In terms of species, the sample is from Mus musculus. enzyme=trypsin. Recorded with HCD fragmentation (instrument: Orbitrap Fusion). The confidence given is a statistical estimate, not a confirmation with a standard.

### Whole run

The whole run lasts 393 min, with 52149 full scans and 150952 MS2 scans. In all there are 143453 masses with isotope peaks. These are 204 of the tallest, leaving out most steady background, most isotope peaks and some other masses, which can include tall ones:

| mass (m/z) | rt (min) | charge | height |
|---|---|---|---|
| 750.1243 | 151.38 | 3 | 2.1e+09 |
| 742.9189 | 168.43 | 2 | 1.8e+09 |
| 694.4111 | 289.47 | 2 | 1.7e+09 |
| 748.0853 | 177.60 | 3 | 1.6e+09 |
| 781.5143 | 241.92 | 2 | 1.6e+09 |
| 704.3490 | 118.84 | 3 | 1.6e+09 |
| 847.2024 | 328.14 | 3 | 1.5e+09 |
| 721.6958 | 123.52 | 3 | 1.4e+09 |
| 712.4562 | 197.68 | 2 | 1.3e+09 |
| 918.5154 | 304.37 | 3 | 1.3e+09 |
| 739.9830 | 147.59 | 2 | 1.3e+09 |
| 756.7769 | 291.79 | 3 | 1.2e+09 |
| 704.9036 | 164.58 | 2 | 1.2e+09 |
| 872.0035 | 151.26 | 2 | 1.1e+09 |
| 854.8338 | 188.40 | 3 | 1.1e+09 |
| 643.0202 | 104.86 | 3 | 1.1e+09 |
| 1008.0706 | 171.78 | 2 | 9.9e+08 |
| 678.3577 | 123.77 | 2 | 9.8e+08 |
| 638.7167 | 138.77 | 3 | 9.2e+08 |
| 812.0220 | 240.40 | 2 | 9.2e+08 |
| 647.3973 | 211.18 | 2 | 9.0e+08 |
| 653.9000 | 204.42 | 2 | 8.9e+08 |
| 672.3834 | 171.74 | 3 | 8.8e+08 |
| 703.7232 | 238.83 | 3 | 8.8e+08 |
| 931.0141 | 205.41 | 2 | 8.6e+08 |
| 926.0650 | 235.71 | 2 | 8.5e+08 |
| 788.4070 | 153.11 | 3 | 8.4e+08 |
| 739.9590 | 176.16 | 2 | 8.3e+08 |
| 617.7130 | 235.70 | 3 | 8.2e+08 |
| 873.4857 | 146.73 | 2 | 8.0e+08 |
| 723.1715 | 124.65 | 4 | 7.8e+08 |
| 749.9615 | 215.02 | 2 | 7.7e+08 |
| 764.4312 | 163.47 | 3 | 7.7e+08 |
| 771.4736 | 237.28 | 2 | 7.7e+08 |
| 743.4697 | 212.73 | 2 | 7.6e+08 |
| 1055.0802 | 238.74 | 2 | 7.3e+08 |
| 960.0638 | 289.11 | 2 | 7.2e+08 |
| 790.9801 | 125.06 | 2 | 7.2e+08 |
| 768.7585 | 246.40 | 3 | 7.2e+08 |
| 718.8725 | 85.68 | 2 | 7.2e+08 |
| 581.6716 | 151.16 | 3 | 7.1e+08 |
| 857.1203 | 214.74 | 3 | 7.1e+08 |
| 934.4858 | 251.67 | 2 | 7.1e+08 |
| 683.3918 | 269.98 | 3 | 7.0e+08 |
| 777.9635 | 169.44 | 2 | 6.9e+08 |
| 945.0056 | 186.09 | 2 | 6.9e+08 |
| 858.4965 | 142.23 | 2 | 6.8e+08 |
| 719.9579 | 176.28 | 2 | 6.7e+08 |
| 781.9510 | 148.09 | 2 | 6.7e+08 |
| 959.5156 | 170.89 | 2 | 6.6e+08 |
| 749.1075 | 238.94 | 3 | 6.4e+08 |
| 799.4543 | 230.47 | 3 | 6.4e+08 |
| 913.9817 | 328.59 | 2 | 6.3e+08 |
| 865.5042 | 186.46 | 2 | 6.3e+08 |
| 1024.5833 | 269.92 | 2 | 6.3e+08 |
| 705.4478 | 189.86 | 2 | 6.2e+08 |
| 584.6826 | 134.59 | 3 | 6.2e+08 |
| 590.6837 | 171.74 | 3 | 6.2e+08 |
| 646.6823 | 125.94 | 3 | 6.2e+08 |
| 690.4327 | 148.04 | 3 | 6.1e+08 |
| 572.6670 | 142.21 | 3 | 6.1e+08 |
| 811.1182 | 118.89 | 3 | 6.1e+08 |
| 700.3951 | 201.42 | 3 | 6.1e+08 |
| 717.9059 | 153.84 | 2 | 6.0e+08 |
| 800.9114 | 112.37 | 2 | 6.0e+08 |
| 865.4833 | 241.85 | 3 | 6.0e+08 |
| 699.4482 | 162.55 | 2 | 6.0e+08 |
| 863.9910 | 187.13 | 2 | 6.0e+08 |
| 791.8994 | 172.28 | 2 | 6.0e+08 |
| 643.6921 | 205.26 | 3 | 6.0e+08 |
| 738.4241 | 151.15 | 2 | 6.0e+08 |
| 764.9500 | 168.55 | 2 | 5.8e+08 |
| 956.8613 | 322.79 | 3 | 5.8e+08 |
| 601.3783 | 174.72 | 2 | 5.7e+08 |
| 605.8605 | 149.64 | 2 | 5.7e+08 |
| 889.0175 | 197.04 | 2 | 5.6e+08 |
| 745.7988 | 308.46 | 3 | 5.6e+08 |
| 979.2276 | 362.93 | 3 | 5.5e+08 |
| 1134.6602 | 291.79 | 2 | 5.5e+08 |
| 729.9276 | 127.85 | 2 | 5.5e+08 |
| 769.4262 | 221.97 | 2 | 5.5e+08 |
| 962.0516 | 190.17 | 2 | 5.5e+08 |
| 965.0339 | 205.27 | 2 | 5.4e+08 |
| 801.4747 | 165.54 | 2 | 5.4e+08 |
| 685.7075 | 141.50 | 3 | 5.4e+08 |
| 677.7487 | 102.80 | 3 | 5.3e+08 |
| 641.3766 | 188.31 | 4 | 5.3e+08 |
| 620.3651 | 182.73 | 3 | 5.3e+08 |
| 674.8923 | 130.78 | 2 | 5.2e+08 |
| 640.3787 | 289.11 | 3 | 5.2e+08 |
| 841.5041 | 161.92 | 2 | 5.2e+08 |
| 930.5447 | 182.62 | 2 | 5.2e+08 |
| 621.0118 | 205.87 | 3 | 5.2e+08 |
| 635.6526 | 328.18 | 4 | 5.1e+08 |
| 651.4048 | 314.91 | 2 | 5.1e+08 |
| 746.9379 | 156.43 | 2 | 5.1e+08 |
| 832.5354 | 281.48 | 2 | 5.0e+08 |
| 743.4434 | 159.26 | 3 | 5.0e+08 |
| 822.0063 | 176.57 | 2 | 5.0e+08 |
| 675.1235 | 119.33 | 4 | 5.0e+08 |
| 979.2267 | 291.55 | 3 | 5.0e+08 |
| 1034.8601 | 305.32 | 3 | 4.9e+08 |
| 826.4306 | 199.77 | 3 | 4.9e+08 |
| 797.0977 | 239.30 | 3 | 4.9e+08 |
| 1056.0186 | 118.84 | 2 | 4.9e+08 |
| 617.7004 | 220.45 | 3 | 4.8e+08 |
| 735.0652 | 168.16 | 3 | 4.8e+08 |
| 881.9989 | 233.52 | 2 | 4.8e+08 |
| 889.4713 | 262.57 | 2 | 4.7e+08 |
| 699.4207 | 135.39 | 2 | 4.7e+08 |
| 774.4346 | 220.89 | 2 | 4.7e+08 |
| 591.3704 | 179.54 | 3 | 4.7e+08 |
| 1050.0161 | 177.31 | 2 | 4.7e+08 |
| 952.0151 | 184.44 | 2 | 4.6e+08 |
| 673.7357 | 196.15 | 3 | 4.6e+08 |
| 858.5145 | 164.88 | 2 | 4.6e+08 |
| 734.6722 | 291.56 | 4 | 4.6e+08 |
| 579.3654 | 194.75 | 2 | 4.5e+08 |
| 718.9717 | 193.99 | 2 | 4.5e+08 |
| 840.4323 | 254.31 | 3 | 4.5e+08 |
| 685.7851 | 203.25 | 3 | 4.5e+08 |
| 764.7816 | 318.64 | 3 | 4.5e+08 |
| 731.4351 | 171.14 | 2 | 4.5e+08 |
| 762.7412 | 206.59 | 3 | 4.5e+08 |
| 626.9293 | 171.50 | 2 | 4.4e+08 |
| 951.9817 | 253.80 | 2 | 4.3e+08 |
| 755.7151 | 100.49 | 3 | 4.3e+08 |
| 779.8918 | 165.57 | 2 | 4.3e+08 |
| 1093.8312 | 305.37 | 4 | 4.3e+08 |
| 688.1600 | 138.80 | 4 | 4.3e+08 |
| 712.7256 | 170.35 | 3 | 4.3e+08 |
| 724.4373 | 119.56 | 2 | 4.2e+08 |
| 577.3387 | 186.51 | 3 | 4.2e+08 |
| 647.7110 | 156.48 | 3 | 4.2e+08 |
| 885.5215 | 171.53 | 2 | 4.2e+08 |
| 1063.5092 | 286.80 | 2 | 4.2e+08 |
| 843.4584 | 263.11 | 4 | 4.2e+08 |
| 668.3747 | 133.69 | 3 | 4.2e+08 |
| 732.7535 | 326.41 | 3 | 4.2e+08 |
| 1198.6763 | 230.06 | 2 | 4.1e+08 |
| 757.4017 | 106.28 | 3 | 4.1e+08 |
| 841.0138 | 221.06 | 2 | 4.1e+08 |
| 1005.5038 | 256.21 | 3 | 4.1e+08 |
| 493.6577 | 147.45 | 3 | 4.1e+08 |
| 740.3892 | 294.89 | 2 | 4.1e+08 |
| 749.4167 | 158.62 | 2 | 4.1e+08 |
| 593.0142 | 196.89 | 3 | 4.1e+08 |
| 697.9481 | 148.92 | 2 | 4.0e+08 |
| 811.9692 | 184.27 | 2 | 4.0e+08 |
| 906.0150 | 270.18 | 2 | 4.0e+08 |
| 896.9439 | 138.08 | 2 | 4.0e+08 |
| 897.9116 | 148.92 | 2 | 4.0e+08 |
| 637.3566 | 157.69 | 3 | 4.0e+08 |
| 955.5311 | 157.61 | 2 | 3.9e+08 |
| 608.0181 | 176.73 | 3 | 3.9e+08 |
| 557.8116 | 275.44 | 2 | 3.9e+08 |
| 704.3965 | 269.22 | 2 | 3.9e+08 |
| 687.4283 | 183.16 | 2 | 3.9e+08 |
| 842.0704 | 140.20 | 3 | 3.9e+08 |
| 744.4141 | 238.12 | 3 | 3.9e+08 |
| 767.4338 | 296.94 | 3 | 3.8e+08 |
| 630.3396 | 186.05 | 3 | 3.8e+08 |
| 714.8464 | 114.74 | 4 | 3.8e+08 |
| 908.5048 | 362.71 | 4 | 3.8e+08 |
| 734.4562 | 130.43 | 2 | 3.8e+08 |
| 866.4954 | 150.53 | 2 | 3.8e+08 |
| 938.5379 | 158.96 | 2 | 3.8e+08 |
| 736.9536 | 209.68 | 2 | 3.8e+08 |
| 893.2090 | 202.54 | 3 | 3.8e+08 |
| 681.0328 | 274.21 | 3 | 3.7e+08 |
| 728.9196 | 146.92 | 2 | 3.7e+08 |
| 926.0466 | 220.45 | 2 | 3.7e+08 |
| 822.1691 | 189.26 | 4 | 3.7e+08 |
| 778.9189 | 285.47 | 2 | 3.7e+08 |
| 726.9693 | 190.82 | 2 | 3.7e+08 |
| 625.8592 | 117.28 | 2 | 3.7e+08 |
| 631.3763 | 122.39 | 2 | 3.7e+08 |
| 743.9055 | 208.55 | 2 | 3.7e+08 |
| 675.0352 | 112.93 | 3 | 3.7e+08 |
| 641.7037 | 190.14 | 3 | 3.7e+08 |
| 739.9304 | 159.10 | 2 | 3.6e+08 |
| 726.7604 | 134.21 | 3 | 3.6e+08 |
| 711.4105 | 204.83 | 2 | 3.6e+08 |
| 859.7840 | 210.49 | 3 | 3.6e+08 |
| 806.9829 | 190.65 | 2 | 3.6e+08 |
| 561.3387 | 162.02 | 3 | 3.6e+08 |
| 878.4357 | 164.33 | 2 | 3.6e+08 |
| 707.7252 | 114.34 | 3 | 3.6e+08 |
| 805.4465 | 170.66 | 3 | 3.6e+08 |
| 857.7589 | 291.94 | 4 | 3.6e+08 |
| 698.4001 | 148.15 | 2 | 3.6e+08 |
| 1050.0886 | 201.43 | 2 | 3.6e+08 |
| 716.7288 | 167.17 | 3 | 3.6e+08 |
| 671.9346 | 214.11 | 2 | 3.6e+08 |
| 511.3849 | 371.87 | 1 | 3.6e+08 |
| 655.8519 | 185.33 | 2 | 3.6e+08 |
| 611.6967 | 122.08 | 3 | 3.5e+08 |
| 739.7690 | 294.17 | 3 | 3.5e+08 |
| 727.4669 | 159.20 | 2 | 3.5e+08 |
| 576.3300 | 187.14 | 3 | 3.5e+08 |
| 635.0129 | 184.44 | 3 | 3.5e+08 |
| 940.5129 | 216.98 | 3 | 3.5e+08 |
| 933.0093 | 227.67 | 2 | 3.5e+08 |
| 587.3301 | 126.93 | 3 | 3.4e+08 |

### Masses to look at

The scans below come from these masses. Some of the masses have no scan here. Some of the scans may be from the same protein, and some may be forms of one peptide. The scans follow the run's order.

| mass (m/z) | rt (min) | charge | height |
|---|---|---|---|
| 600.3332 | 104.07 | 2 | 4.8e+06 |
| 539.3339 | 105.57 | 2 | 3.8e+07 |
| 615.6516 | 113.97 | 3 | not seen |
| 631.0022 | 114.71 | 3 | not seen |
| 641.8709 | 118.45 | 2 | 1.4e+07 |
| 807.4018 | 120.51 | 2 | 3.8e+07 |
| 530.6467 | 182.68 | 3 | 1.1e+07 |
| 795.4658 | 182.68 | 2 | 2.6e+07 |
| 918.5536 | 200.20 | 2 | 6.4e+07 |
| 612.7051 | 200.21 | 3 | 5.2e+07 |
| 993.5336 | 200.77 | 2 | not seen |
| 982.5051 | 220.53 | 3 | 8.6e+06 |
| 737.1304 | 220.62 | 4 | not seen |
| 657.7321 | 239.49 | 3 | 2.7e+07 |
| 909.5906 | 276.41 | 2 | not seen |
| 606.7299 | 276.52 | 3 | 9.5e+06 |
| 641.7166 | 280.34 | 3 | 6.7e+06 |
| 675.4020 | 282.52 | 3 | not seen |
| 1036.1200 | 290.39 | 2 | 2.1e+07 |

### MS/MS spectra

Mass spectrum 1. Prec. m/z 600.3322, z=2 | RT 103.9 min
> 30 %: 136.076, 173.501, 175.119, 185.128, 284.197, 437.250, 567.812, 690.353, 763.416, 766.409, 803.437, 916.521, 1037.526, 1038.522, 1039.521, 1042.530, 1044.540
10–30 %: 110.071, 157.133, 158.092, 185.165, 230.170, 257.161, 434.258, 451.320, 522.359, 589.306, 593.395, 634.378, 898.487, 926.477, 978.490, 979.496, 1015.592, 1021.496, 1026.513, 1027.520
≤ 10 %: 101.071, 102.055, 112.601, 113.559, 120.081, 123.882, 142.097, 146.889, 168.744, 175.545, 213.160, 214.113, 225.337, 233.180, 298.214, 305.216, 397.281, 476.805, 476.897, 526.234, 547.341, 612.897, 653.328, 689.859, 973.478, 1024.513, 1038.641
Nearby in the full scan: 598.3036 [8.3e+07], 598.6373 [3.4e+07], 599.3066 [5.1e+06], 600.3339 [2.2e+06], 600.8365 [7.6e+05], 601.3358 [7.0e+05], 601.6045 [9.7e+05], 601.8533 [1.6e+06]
Marked peaks:
- y1 +R, 175.12
- y3 +YV, 437.25
- y5 +SE, 653.33
- y6 +L, 766.41
- b1 +[+304.2071]-E, 434.26
- b2 +L, 547.34
- b3 +S, 634.38
- b4 +E, 763.42
- b5 +Y, 926.48
- y1-NH3, 158.09
- y2-NH3, 257.16
- a5, 898.49
- E immonium, 102.06
- Y immonium, 136.08
- cleaved tag, 305.22
Match: [+304.2071]-ELSEYVR
Posterior probability: 99%
Source protein: eIF5-mimic protein 2 (Bzw1, Q9CQC6)

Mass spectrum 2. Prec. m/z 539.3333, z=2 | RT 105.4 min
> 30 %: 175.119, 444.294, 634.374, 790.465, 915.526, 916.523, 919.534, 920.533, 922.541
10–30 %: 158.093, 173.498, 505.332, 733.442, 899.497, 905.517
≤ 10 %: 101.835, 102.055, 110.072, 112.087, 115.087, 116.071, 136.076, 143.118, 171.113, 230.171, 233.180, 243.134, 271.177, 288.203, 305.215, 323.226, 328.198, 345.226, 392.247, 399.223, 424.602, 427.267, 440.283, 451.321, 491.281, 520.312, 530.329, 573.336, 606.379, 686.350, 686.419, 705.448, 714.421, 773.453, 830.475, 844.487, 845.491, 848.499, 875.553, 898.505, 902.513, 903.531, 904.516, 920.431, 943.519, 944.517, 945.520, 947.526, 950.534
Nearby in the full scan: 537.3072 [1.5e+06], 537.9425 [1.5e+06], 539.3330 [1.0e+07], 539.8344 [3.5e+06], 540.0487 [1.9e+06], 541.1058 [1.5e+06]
Marked peaks:
- y1 +R, 175.12
- y2 +I, 288.20
- y3 +G, 345.23
- y4 +V, 444.29
- y5 +E, 573.34
- y6 +L, 686.42
- b1 +[+304.2071]-S, 392.25
- b2 +L, 505.33
- b3 +E, 634.37
- b4 +V, 733.44
- b5 +G, 790.47
- y1-NH3, 158.09
- y2-NH3, 271.18
- y3-NH3, 328.20
- y4-NH3, 427.27
- a3, 606.38
- a4, 705.45
- precursor-H2O^2+, 530.33
- LEVG internal, 399.22
- E immonium, 102.06
- R-NH3 immonium, 112.09
- cleaved tag, 305.22
Match: [+304.2071]-SLEVGIR
Posterior probability: 99%
Source protein: Leydig cell tumor 10 kDa protein homolog (D8Ertd738e, Q8R1F0)

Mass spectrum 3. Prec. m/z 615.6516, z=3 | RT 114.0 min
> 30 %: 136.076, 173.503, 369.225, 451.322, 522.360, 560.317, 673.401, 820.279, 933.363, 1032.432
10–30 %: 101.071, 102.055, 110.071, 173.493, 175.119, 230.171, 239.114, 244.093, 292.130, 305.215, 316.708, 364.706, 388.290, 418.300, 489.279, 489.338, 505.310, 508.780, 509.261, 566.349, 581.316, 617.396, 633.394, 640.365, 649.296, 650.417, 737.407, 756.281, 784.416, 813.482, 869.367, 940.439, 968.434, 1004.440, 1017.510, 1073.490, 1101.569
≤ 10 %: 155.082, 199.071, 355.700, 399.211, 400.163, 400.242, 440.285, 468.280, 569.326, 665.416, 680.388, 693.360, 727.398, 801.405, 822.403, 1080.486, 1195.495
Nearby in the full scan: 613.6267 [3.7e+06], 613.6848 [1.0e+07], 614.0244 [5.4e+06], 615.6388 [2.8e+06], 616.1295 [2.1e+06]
Marked peaks:
- y1 +R, 175.12
- y4 +VNT, 489.28
- y5 +A, 560.32
- y6 +I, 673.40
- b1 +[+304.2071]-Y, 468.28
- b2 +T, 569.33
- b3 +A, 640.37
- b4 +S, 727.40
- b5 +G, 784.42
- b7 +C[+57.0215]E, 1073.49
- a1, 440.29
- E immonium, 102.06
- Y immonium, 136.08
- cleaved tag, 305.22
Match: [+304.2071]-YTASGC[+57.0215]EVIAVNTR
Posterior probability: 90%
Source protein: Lysine-specific histone demethylase 1A (Kdm1a, Q6ZQ88)

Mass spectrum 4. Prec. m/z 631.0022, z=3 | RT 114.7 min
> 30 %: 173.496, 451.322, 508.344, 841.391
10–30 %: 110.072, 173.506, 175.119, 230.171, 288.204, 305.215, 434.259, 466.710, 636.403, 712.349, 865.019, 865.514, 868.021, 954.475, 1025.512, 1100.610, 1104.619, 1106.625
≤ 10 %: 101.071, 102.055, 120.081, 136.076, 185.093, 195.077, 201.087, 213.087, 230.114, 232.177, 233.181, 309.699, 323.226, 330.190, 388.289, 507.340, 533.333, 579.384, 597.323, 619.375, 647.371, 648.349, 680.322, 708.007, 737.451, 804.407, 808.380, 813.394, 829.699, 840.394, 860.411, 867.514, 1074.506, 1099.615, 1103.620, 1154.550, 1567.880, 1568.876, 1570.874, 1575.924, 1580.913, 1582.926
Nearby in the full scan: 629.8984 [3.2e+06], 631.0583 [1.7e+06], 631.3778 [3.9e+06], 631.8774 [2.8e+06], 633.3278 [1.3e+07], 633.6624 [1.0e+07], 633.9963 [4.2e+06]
Marked peaks:
- y1 +K[+304.2071], 451.32
- y2 +G, 508.34
- y3 +Q, 636.40
- y4 +T, 737.45
- b1 +[+304.2071]-E, 434.26
- b2 +Y, 597.32
- b3 +D, 712.35
- b4 +E, 841.39
- b5 +L, 954.48
- b6 +A, 1025.51
- b7 +E, 1154.55
- y3-NH3, 619.38
- a4, 813.39
- AE internal, 201.09
- TQ internal, 230.11
- Q immonium, 101.07
- E immonium, 102.06
- Y immonium, 136.08
- cleaved tag, 305.22
Match: [+304.2071]-EYDELAETQGK[+304.2071]
Posterior probability: 99%
Source protein: Lysine-specific histone demethylase 1A (Kdm1a, Q6ZQ88)

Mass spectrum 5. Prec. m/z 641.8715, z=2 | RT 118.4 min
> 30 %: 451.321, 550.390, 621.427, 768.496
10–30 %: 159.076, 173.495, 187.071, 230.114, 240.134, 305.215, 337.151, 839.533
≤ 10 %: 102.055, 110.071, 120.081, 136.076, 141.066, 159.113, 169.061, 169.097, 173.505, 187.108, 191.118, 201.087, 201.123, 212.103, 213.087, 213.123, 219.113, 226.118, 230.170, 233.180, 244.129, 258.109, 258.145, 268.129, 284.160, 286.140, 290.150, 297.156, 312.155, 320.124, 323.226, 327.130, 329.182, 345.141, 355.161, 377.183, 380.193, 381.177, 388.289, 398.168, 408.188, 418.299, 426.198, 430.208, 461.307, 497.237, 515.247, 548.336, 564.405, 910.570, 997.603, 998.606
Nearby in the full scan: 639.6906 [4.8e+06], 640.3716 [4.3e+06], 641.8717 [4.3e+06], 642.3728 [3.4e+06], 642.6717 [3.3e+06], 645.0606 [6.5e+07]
Marked peaks:
- y1 +K[+304.2071], 451.32
- y2 +V, 550.39
- y3 +A, 621.43
- y4 +F, 768.50
- y5 +A, 839.53
- y6 +A, 910.57
- y7 +S, 997.60
- b2 +EG, 187.07
- b3 +V, 286.14
- b6 +SAA, 515.25
- b2-H2O, 169.06
- b3-H2O, 268.13
- b4-H2O, 355.16
- b5-H2O, 426.20
- b6-H2O, 497.24
- a1, 102.06
- a2, 159.08
- a3, 258.15
- VS-CO internal, 159.11
- VS-H2O internal, 169.10
- VS internal, 187.11
- AF-CO internal, 191.12
- SAA-H2O internal, 212.10
- AF internal, 219.11
- GVS-H2O internal, 226.12
- SAA internal, 230.11
- GVS internal, 244.13
- AAF internal, 290.15
- VSAA internal, 329.18
- SAAF internal, 377.18
- F immonium, 120.08
- cleaved tag, 305.22
Match: EGVSAAFAVK[+304.2071]
Posterior probability: 99%
Source protein: eIF5-mimic protein 2 (Bzw1, Q9CQC6)

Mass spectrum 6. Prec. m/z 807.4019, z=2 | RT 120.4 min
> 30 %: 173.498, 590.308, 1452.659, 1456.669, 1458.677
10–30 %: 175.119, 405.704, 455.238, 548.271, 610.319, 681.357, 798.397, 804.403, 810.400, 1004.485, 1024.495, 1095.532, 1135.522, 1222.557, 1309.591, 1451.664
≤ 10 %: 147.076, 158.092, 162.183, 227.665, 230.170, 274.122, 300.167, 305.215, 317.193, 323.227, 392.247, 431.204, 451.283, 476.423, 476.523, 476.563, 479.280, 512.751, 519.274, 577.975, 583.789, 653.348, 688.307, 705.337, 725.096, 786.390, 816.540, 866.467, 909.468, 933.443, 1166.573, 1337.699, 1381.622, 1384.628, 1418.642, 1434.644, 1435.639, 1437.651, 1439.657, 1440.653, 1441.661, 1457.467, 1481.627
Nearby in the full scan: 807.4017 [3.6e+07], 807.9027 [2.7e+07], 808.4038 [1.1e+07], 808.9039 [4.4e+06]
Marked peaks: -
Match: no confident match

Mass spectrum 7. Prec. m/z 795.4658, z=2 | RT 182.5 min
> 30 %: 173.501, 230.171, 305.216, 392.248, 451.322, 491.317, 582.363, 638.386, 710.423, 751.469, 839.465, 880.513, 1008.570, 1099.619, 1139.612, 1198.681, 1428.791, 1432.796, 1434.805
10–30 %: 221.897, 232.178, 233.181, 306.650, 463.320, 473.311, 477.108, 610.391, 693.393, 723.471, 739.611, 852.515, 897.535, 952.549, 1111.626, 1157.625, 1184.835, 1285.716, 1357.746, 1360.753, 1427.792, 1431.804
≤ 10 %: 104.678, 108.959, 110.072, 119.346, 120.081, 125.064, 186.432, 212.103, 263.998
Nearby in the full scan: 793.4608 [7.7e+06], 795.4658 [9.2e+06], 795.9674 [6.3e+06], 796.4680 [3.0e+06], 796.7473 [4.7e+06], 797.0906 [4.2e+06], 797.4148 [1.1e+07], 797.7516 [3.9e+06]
Marked peaks:
- y1 +K[+304.2071], 451.32
- y2 +M, 582.36
- y3 +Q, 710.42
- y4 +E, 839.47
- y5 +L, 952.55
- y6 +F, 1099.62
- y7 +V, 1198.68
- b1 +[+304.2071]-S, 392.25
- b2 +V, 491.32
- b3 +F, 638.39
- b4 +L, 751.47
- b5 +E, 880.51
- b6 +Q, 1008.57
- b7 +M, 1139.61
- y3-NH3, 693.39
- b2-H2O, 473.31
- a2, 463.32
- a3, 610.39
- a4, 723.47
- a5, 852.52
- F immonium, 120.08
- cleaved tag, 305.22
Match: [+304.2071]-SVFLEQMK[+304.2071]
Posterior probability: 99%
Source protein: eIF5-mimic protein 2 (Bzw1, Q9CQC6)

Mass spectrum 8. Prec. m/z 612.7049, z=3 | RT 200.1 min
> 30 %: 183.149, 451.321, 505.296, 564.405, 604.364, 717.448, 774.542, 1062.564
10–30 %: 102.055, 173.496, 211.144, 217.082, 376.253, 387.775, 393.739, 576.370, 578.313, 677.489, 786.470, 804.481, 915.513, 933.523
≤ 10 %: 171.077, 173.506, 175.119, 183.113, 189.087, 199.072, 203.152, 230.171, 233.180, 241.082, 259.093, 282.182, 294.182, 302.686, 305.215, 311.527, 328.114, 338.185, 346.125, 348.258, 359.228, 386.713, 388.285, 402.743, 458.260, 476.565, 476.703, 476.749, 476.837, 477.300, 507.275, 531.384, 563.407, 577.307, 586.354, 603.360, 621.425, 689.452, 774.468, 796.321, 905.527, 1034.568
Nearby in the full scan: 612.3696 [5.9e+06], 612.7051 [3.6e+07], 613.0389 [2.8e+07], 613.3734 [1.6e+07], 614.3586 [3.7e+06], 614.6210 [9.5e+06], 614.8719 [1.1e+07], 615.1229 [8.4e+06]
Marked peaks:
- y1 +K[+304.2071], 451.32
- y2 +L, 564.41
- y3 +I, 677.49
- y4 +P, 774.54
- y4^2+, 387.78
- b1 +[+304.2071]-A, 376.25
- b2 +E, 505.30
- b3 +V, 604.36
- b4 +L, 717.45
- b5 +S, 804.48
- b6 +E, 933.52
- b7 +E, 1062.56
- b3-H2O, 586.35
- b5-H2O, 786.47
- b6-H2O, 915.51
- a1, 348.26
- a2, 477.30
- a3, 576.37
- a4, 689.45
- a6, 905.53
- a7, 1034.57
- PI-CO internal, 183.15
- SE-CO internal, 189.09
- SE-H2O internal, 199.07
- PI internal, 211.14
- SE internal, 217.08
- EE-H2O internal, 241.08
- EE internal, 259.09
- SEE-H2O internal, 328.11
- SEE internal, 346.13
- E immonium, 102.06
- cleaved tag, 305.22
Match: [+304.2071]-AEVLSEEPILK[+304.2071]
Posterior probability: 99%
Source protein: eIF5-mimic protein 2 (Bzw1, Q9CQC6)

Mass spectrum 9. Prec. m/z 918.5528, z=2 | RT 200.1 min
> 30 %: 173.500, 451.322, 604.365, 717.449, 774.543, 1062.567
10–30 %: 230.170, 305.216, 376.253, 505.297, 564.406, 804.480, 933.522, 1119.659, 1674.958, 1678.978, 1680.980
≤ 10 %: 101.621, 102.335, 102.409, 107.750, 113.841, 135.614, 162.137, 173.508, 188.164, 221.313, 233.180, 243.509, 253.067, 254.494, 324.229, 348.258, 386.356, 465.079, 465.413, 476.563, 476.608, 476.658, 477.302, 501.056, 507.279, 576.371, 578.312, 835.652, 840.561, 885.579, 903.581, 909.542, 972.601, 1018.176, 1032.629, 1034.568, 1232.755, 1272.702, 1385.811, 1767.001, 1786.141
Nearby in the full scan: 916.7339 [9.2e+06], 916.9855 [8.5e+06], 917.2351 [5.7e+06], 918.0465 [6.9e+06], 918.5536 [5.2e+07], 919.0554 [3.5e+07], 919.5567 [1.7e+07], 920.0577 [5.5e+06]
Same neutral mass as scan 8, at another charge and at about the same time. The peaks in common include scan 8's b3, b4, b5, b6, b7, y1, y2 and y4.
Marked peaks:
- y1 +K[+304.2071], 451.32
- y2 +L, 564.41
- y4 +PI, 774.54
- y5 +E, 903.58
- y6 +E, 1032.63
- y7 +S, 1119.66
- y8 +L, 1232.76
- b1 +[+304.2071]-A, 376.25
- b2 +E, 505.30
- b3 +V, 604.37
- b4 +L, 717.45
- b5 +S, 804.48
- b6 +E, 933.52
- b7 +E, 1062.57
- b9 +PI, 1272.70
- y5-H2O, 885.58
- a1, 348.26
- a2, 477.30
- a3, 576.37
- a7, 1034.57
- precursor-H2O^2+, 909.54
- PIL internal, 324.23
- cleaved tag, 305.22
Match: [+304.2071]-AEVLSEEPILK[+304.2071]
Posterior probability: 99%
Source protein: eIF5-mimic protein 2 (Bzw1, Q9CQC6)

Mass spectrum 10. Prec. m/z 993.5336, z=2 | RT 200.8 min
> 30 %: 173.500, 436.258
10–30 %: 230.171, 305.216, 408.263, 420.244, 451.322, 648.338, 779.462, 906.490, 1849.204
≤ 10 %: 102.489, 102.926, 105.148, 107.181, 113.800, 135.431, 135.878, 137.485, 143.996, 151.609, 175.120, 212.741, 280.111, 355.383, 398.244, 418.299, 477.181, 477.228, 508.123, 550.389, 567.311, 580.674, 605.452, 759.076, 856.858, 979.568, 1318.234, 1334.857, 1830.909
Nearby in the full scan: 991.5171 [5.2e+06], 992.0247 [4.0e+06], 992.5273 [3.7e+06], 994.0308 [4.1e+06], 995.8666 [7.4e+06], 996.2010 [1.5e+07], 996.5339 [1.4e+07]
Marked peaks:
- y1 +K[+304.2071], 451.32
- y2 +V, 550.39
- y4 +ND, 779.46
- b1 +[+304.2071]-M, 436.26
- b3 +PD, 648.34
- a1, 408.26
- cleaved tag, 305.22
Match: [+304.2071]-MPDPDFTVNDVK[+304.2071]
Posterior probability: 99%
Source protein: Lysine-specific demethylase 2A (Kdm2a, P59997)

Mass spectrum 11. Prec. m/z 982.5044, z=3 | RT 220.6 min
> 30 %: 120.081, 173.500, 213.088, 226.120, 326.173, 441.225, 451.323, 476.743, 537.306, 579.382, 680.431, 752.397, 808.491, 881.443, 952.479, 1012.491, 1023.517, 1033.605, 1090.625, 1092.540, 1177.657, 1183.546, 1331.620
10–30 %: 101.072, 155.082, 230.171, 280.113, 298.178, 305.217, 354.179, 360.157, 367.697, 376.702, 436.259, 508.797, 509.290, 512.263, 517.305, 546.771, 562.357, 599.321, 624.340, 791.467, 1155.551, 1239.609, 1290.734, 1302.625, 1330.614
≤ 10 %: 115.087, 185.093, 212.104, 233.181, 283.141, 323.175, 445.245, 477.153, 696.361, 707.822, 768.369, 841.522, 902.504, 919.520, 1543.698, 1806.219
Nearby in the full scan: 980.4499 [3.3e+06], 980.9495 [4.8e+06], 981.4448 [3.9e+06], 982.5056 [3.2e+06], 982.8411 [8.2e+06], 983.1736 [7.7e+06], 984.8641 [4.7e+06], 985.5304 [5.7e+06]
Marked peaks:
- y1 +K[+304.2071], 451.32
- y2 +Q, 579.38
- y3 +T, 680.43
- y4 +Q, 808.49
- y6 +PQ, 1033.61
- y6^2+, 517.31
- y7 +G, 1090.63
- y8 +S, 1177.66
- y9 +I, 1290.73
- b1 +[+304.2071]-M, 436.26
- b2 +T, 537.31
- b3 +S, 624.34
- b4 +Q, 752.40
- b5 +E, 881.44
- b6 +A, 952.48
- b7 +A, 1023.52
- b8 +C[+57.0215], 1183.55
- b9 +F, 1330.61
- y2-NH3, 562.36
- y4-NH3, 791.47
- y5-NH3, 919.52
- y6-NH3^2+, 508.80
- a8, 1155.55
- a9, 1302.63
- GP internal, 155.08
- PD-CO internal, 185.09
- PD internal, 213.09
- PQ internal, 226.12
- GPQ internal, 283.14
- PDI internal, 326.17
- PQQ internal, 354.18
- FPD internal, 360.16
- Q immonium, 101.07
- F immonium, 120.08
- cleaved tag, 305.22
- b9 isotope, 1331.62
Match: [+304.2071]-MTSQEAAC[+57.0215]FPDIISGPQQTQK[+304.2071]
Posterior probability: 99%
Source protein: Lysine-specific histone demethylase 1A (Kdm1a, Q6ZQ88)

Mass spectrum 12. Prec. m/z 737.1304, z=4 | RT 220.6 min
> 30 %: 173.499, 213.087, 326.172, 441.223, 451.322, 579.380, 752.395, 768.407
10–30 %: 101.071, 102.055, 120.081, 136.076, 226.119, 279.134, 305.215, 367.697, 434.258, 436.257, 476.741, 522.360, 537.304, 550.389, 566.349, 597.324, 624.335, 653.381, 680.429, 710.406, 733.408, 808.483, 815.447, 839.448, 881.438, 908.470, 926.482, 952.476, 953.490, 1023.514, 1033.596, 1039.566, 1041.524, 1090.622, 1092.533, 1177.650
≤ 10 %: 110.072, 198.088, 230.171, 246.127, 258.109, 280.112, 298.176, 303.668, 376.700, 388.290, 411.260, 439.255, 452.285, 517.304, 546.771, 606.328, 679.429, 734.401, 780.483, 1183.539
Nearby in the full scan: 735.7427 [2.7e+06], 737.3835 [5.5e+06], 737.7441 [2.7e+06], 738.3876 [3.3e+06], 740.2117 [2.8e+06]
Same neutral mass as scan 11, at another charge and at about the same time. The peaks in common include that scan's y1, y2, y3, y4, y6, y6^2+, y7 and y8.
Marked peaks:
- y1 +K[+304.2071], 451.32
- y2 +Q, 579.38
- y3 +T, 680.43
- y4 +Q, 808.48
- y6 +PQ, 1033.60
- y6^2+, 517.30
- y7 +G, 1090.62
- y8 +S, 1177.65
- b1 +[+304.2071]-M, 436.26
- b2 +T, 537.30
- b3 +S, 624.34
- b4 +Q, 752.40
- b5 +E, 881.44
- b6 +A, 952.48
- b7 +A, 1023.51
- b8 +C[+57.0215], 1183.54
- y14-NH3^2+, 953.49
- b3-H2O, 606.33
- PDI internal, 326.17
- PDII internal, 439.26
- Q immonium, 101.07
- E immonium, 102.06
- F immonium, 120.08
- cleaved tag, 305.22
Match: [+304.2071]-MTSQEAAC[+57.0215]FPDIISGPQQTQK[+304.2071]
Posterior probability: 99%
Source protein: Lysine-specific histone demethylase 1A (Kdm1a, Q6ZQ88)
Another precursor seems to contribute: [+304.2071]-EYLESLQC[+57.0215]LDSDK[+304.2071], charge 3, m/z 736.72; its peaks: y2 566.35, b2 597.32, y3 653.38, b3 710.41, y4 768.41, b4 839.45, b5 926.48, b6 1039.57, y6 1041.52

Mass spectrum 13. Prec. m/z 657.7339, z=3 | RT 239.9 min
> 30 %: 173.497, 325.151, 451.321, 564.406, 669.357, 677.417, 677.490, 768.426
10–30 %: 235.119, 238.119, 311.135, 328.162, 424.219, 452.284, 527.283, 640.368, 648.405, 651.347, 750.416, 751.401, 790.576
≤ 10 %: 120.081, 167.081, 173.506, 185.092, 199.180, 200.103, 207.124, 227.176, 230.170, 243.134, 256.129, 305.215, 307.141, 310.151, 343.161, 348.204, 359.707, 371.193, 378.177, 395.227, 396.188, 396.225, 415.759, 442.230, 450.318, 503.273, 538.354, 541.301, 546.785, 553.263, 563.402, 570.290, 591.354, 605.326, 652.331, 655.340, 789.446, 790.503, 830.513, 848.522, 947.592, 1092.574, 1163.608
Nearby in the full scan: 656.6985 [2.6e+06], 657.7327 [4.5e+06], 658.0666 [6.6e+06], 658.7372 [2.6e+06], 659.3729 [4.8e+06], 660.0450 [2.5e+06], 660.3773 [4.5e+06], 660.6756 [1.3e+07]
Marked peaks:
- y1 +K[+304.2071], 451.32
- y3 +PE, 677.42
- y4 +L, 790.50
- b1 +[+304.2071]-F, 452.28
- b3 +PV, 648.41
- b5 +IS, 848.52
- b6 +V, 947.59
- b8^2+ +PH, 591.35
- b5-H2O, 830.51
- PHL internal, 348.20
- F immonium, 120.08
- cleaved tag, 305.22
Match: [+304.2071]-FPVISVPHLPEK[+304.2071]
Posterior probability: 99%
Source protein: Sorting nexin-18 (Snx18, Q91ZR2)

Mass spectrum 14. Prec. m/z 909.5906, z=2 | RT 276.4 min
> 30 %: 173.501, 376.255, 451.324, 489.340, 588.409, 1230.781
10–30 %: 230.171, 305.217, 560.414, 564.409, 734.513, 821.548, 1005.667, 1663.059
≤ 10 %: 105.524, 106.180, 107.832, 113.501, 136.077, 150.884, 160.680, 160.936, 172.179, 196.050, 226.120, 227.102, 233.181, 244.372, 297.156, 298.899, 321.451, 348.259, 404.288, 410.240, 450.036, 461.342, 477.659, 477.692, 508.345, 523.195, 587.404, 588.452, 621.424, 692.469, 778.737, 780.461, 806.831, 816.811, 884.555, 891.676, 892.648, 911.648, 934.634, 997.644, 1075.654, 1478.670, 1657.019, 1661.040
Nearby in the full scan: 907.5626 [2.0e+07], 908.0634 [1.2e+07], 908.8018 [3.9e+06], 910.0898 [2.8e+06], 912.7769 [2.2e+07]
Marked peaks:
- y1 +K[+304.2071], 451.32
- y2 +I, 564.41
- y4 +GI, 734.51
- y5 +S, 821.55
- y6 +L, 934.63
- y7 +A, 1005.67
- y9 +PQ, 1230.78
- b1 +[+304.2071]-A, 376.26
- b2 +I, 489.34
- b3 +V, 588.41
- b6 +PQA, 884.56
- b7 +L, 997.64
- a1, 348.26
- a2, 461.34
- a3, 560.41
- PQ internal, 226.12
- PQA internal, 297.16
- PQAL internal, 410.24
- cleaved tag, 305.22
Match: [+304.2071]-AIVPQALSGIIK[+304.2071]
Posterior probability: 99%
Source protein: Lysine-specific demethylase 2A (Kdm2a, P59997)

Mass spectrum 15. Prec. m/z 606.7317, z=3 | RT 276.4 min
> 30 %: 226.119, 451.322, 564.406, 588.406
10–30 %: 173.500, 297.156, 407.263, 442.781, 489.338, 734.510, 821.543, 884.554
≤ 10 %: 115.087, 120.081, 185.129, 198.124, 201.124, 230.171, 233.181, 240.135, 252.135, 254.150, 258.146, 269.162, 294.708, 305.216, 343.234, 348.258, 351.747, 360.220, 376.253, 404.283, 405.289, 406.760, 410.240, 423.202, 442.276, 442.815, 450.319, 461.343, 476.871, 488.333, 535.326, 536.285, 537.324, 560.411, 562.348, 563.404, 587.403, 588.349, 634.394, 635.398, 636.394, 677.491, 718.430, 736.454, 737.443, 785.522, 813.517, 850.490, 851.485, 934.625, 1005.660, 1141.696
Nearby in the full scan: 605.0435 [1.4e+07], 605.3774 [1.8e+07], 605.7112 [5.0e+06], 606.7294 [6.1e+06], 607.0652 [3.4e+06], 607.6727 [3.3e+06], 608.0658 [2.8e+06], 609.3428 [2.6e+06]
The same neutral mass as scan 14, at another charge and at about the same time. Shared peaks include that scan's b3, b6, y1, y2, y4, y5, y6 and y7.
Marked peaks:
- y1 +K[+304.2071], 451.32
- y2 +I, 564.41
- y3 +I, 677.49
- y4 +G, 734.51
- y5 +S, 821.54
- y6 +L, 934.63
- y7 +A, 1005.66
- b1 +[+304.2071]-A, 376.25
- b2 +I, 489.34
- b3 +V, 588.41
- b5 +PQ, 813.52
- b6 +A, 884.55
- b9 +LSG, 1141.70
- a1, 348.26
- a2, 461.34
- a3, 560.41
- a5, 785.52
- AL internal, 185.13
- PQ-CO internal, 198.12
- LS internal, 201.12
- PQ internal, 226.12
- LSG-H2O internal, 240.14
- LSG internal, 258.15
- PQA internal, 297.16
- PQAL internal, 410.24
- cleaved tag, 305.22
Match: [+304.2071]-AIVPQALSGIIK[+304.2071]
Posterior probability: 99%
Source protein: Lysine-specific demethylase 2A (Kdm2a, P59997)

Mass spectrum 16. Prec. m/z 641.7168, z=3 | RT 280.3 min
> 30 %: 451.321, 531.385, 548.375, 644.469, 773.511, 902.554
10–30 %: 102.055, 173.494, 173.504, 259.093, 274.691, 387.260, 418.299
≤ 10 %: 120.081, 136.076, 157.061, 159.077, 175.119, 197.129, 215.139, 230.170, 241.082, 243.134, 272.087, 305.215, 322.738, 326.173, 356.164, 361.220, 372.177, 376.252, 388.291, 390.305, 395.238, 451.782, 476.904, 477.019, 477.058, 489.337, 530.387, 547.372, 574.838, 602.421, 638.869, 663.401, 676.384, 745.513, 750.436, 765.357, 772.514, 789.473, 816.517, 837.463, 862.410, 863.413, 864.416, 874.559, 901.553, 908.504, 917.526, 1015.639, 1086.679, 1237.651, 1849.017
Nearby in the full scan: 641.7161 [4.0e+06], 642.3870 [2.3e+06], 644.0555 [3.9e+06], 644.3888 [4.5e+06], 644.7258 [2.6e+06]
Marked peaks:
- y1 +K[+304.2071], 451.32
- y2 +P, 548.38
- y2^2+, 274.69
- y3 +D, 663.40
- y4 +S, 750.44
- y5 +S, 837.46
- y6 +A, 908.50
- b1 +[+304.2071]-I, 418.30
- b2 +L, 531.39
- b3 +L, 644.47
- b4 +E, 773.51
- b5 +E, 902.55
- b6 +L, 1015.64
- b7 +A, 1086.68
- a1, 390.31
- a4, 745.51
- a5, 874.56
- AS internal, 159.08
- LE-CO internal, 215.14
- EE-H2O internal, 241.08
- LE internal, 243.13
- EE internal, 259.09
- LEE internal, 372.18
- E immonium, 102.06
- cleaved tag, 305.22
Match: [+304.2071]-ILLEELASSDPK[+304.2071]
Posterior probability: 99%
Source protein: Lysine-specific demethylase 2A (Kdm2a, P59997)
Another precursor seems to contribute: [+304.2071]-AILVDLEPGTMDSVR, charge 3, m/z 640.69; its peaks: y1 175.12, y3 361.22, b2 489.34, b3 602.42, y7 765.36, b5 816.52, y8 862.41

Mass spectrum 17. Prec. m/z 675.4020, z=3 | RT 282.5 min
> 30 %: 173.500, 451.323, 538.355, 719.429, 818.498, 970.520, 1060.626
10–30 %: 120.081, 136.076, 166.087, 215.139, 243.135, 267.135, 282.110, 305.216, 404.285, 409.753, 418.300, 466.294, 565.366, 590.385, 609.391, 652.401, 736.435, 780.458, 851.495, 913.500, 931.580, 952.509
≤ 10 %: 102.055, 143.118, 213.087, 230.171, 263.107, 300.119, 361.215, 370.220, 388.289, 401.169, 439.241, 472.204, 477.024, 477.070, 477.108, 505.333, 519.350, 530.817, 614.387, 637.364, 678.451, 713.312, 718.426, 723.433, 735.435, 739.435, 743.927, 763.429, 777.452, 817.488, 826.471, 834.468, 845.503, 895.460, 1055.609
Marked peaks:
- y1 +K[+304.2071], 451.32
- y2 +S, 538.36
- y3 +A, 609.39
- y4 +N, 723.43
- y5 +G, 780.46
- y6 +A, 851.50
- b1 +[+304.2071]-L, 418.30
- b2 +T, 519.35
- b3 +A, 590.39
- b4 +E, 719.43
- b5 +V, 818.50
- b6 +L, 931.58
- b7 +E, 1060.63
- y5-NH3, 763.43
- y6-NH3, 834.47
- LE-CO internal, 215.14
- LE internal, 243.14
- E immonium, 102.06
- cleaved tag, 305.22
Match: [+304.2071]-LTAEVLELAGNASK[+304.2071]
Posterior probability: 99%
Source protein: Histone H2A.Z (H2az1, P0C0S6) (or a close relative)

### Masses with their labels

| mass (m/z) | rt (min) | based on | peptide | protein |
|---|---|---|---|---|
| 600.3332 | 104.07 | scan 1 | [+304.2071]-ELSEYVR | Bzw1 |
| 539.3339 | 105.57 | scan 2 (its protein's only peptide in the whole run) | [+304.2071]-SLEVGIR | D8Ertd738e (rests on one peptide) |
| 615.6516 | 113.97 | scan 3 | [+304.2071]-YTASGC[+57.0215]EVIAVNTR | Kdm1a |
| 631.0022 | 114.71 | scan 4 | [+304.2071]-EYDELAETQGK[+304.2071] | Kdm1a |
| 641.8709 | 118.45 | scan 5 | EGVSAAFAVK[+304.2071] | Bzw1 |
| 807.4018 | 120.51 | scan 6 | unassigned | - |
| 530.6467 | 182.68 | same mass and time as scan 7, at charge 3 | [+304.2071]-SVFLEQMK[+304.2071] | Bzw1 |
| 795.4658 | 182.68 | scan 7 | [+304.2071]-SVFLEQMK[+304.2071] | Bzw1 |
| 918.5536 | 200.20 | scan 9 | [+304.2071]-AEVLSEEPILK[+304.2071] | Bzw1 |
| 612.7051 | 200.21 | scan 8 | [+304.2071]-AEVLSEEPILK[+304.2071] | Bzw1 |
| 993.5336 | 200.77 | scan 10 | [+304.2071]-MPDPDFTVNDVK[+304.2071] | Kdm2a |
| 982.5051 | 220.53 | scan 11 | [+304.2071]-MTSQEAAC[+57.0215]FPDIISGPQQTQK[+304.2071] | Kdm1a |
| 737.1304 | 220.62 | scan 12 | [+304.2071]-MTSQEAAC[+57.0215]FPDIISGPQQTQK[+304.2071] | Kdm1a |
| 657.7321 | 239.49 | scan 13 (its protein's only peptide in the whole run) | [+304.2071]-FPVISVPHLPEK[+304.2071] | Snx18 (rests on one peptide) |
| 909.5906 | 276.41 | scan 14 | [+304.2071]-AIVPQALSGIIK[+304.2071] | Kdm2a |
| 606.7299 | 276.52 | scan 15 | [+304.2071]-AIVPQALSGIIK[+304.2071] | Kdm2a |
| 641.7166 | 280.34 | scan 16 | [+304.2071]-ILLEELASSDPK[+304.2071] | Kdm2a |
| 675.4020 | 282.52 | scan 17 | [+304.2071]-LTAEVLELAGNASK[+304.2071] | H2az1 (or a close relative) |
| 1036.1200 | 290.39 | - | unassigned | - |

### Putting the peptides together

- Scans 1, 5, 7, 8 and 9: 4 peptides of eIF5-mimic protein 2 (Bzw1, Q9CQC6). These scans cover residues 179-188, 240-246, 369-379 and 391-398 of its 419 residues.
- Scans 3, 4, 11 and 12: 3 peptides of Lysine-specific histone demethylase 1A (Kdm1a, Q6ZQ88). These scans cover residues 189-209, 494-504 and 596-609 of its 853 residues.
- Scans 10, 14, 15 and 16: 3 peptides of Lysine-specific demethylase 2A (Kdm2a, P59997). These scans cover residues 88-99, 494-505 and 939-950 of its 1161 residues.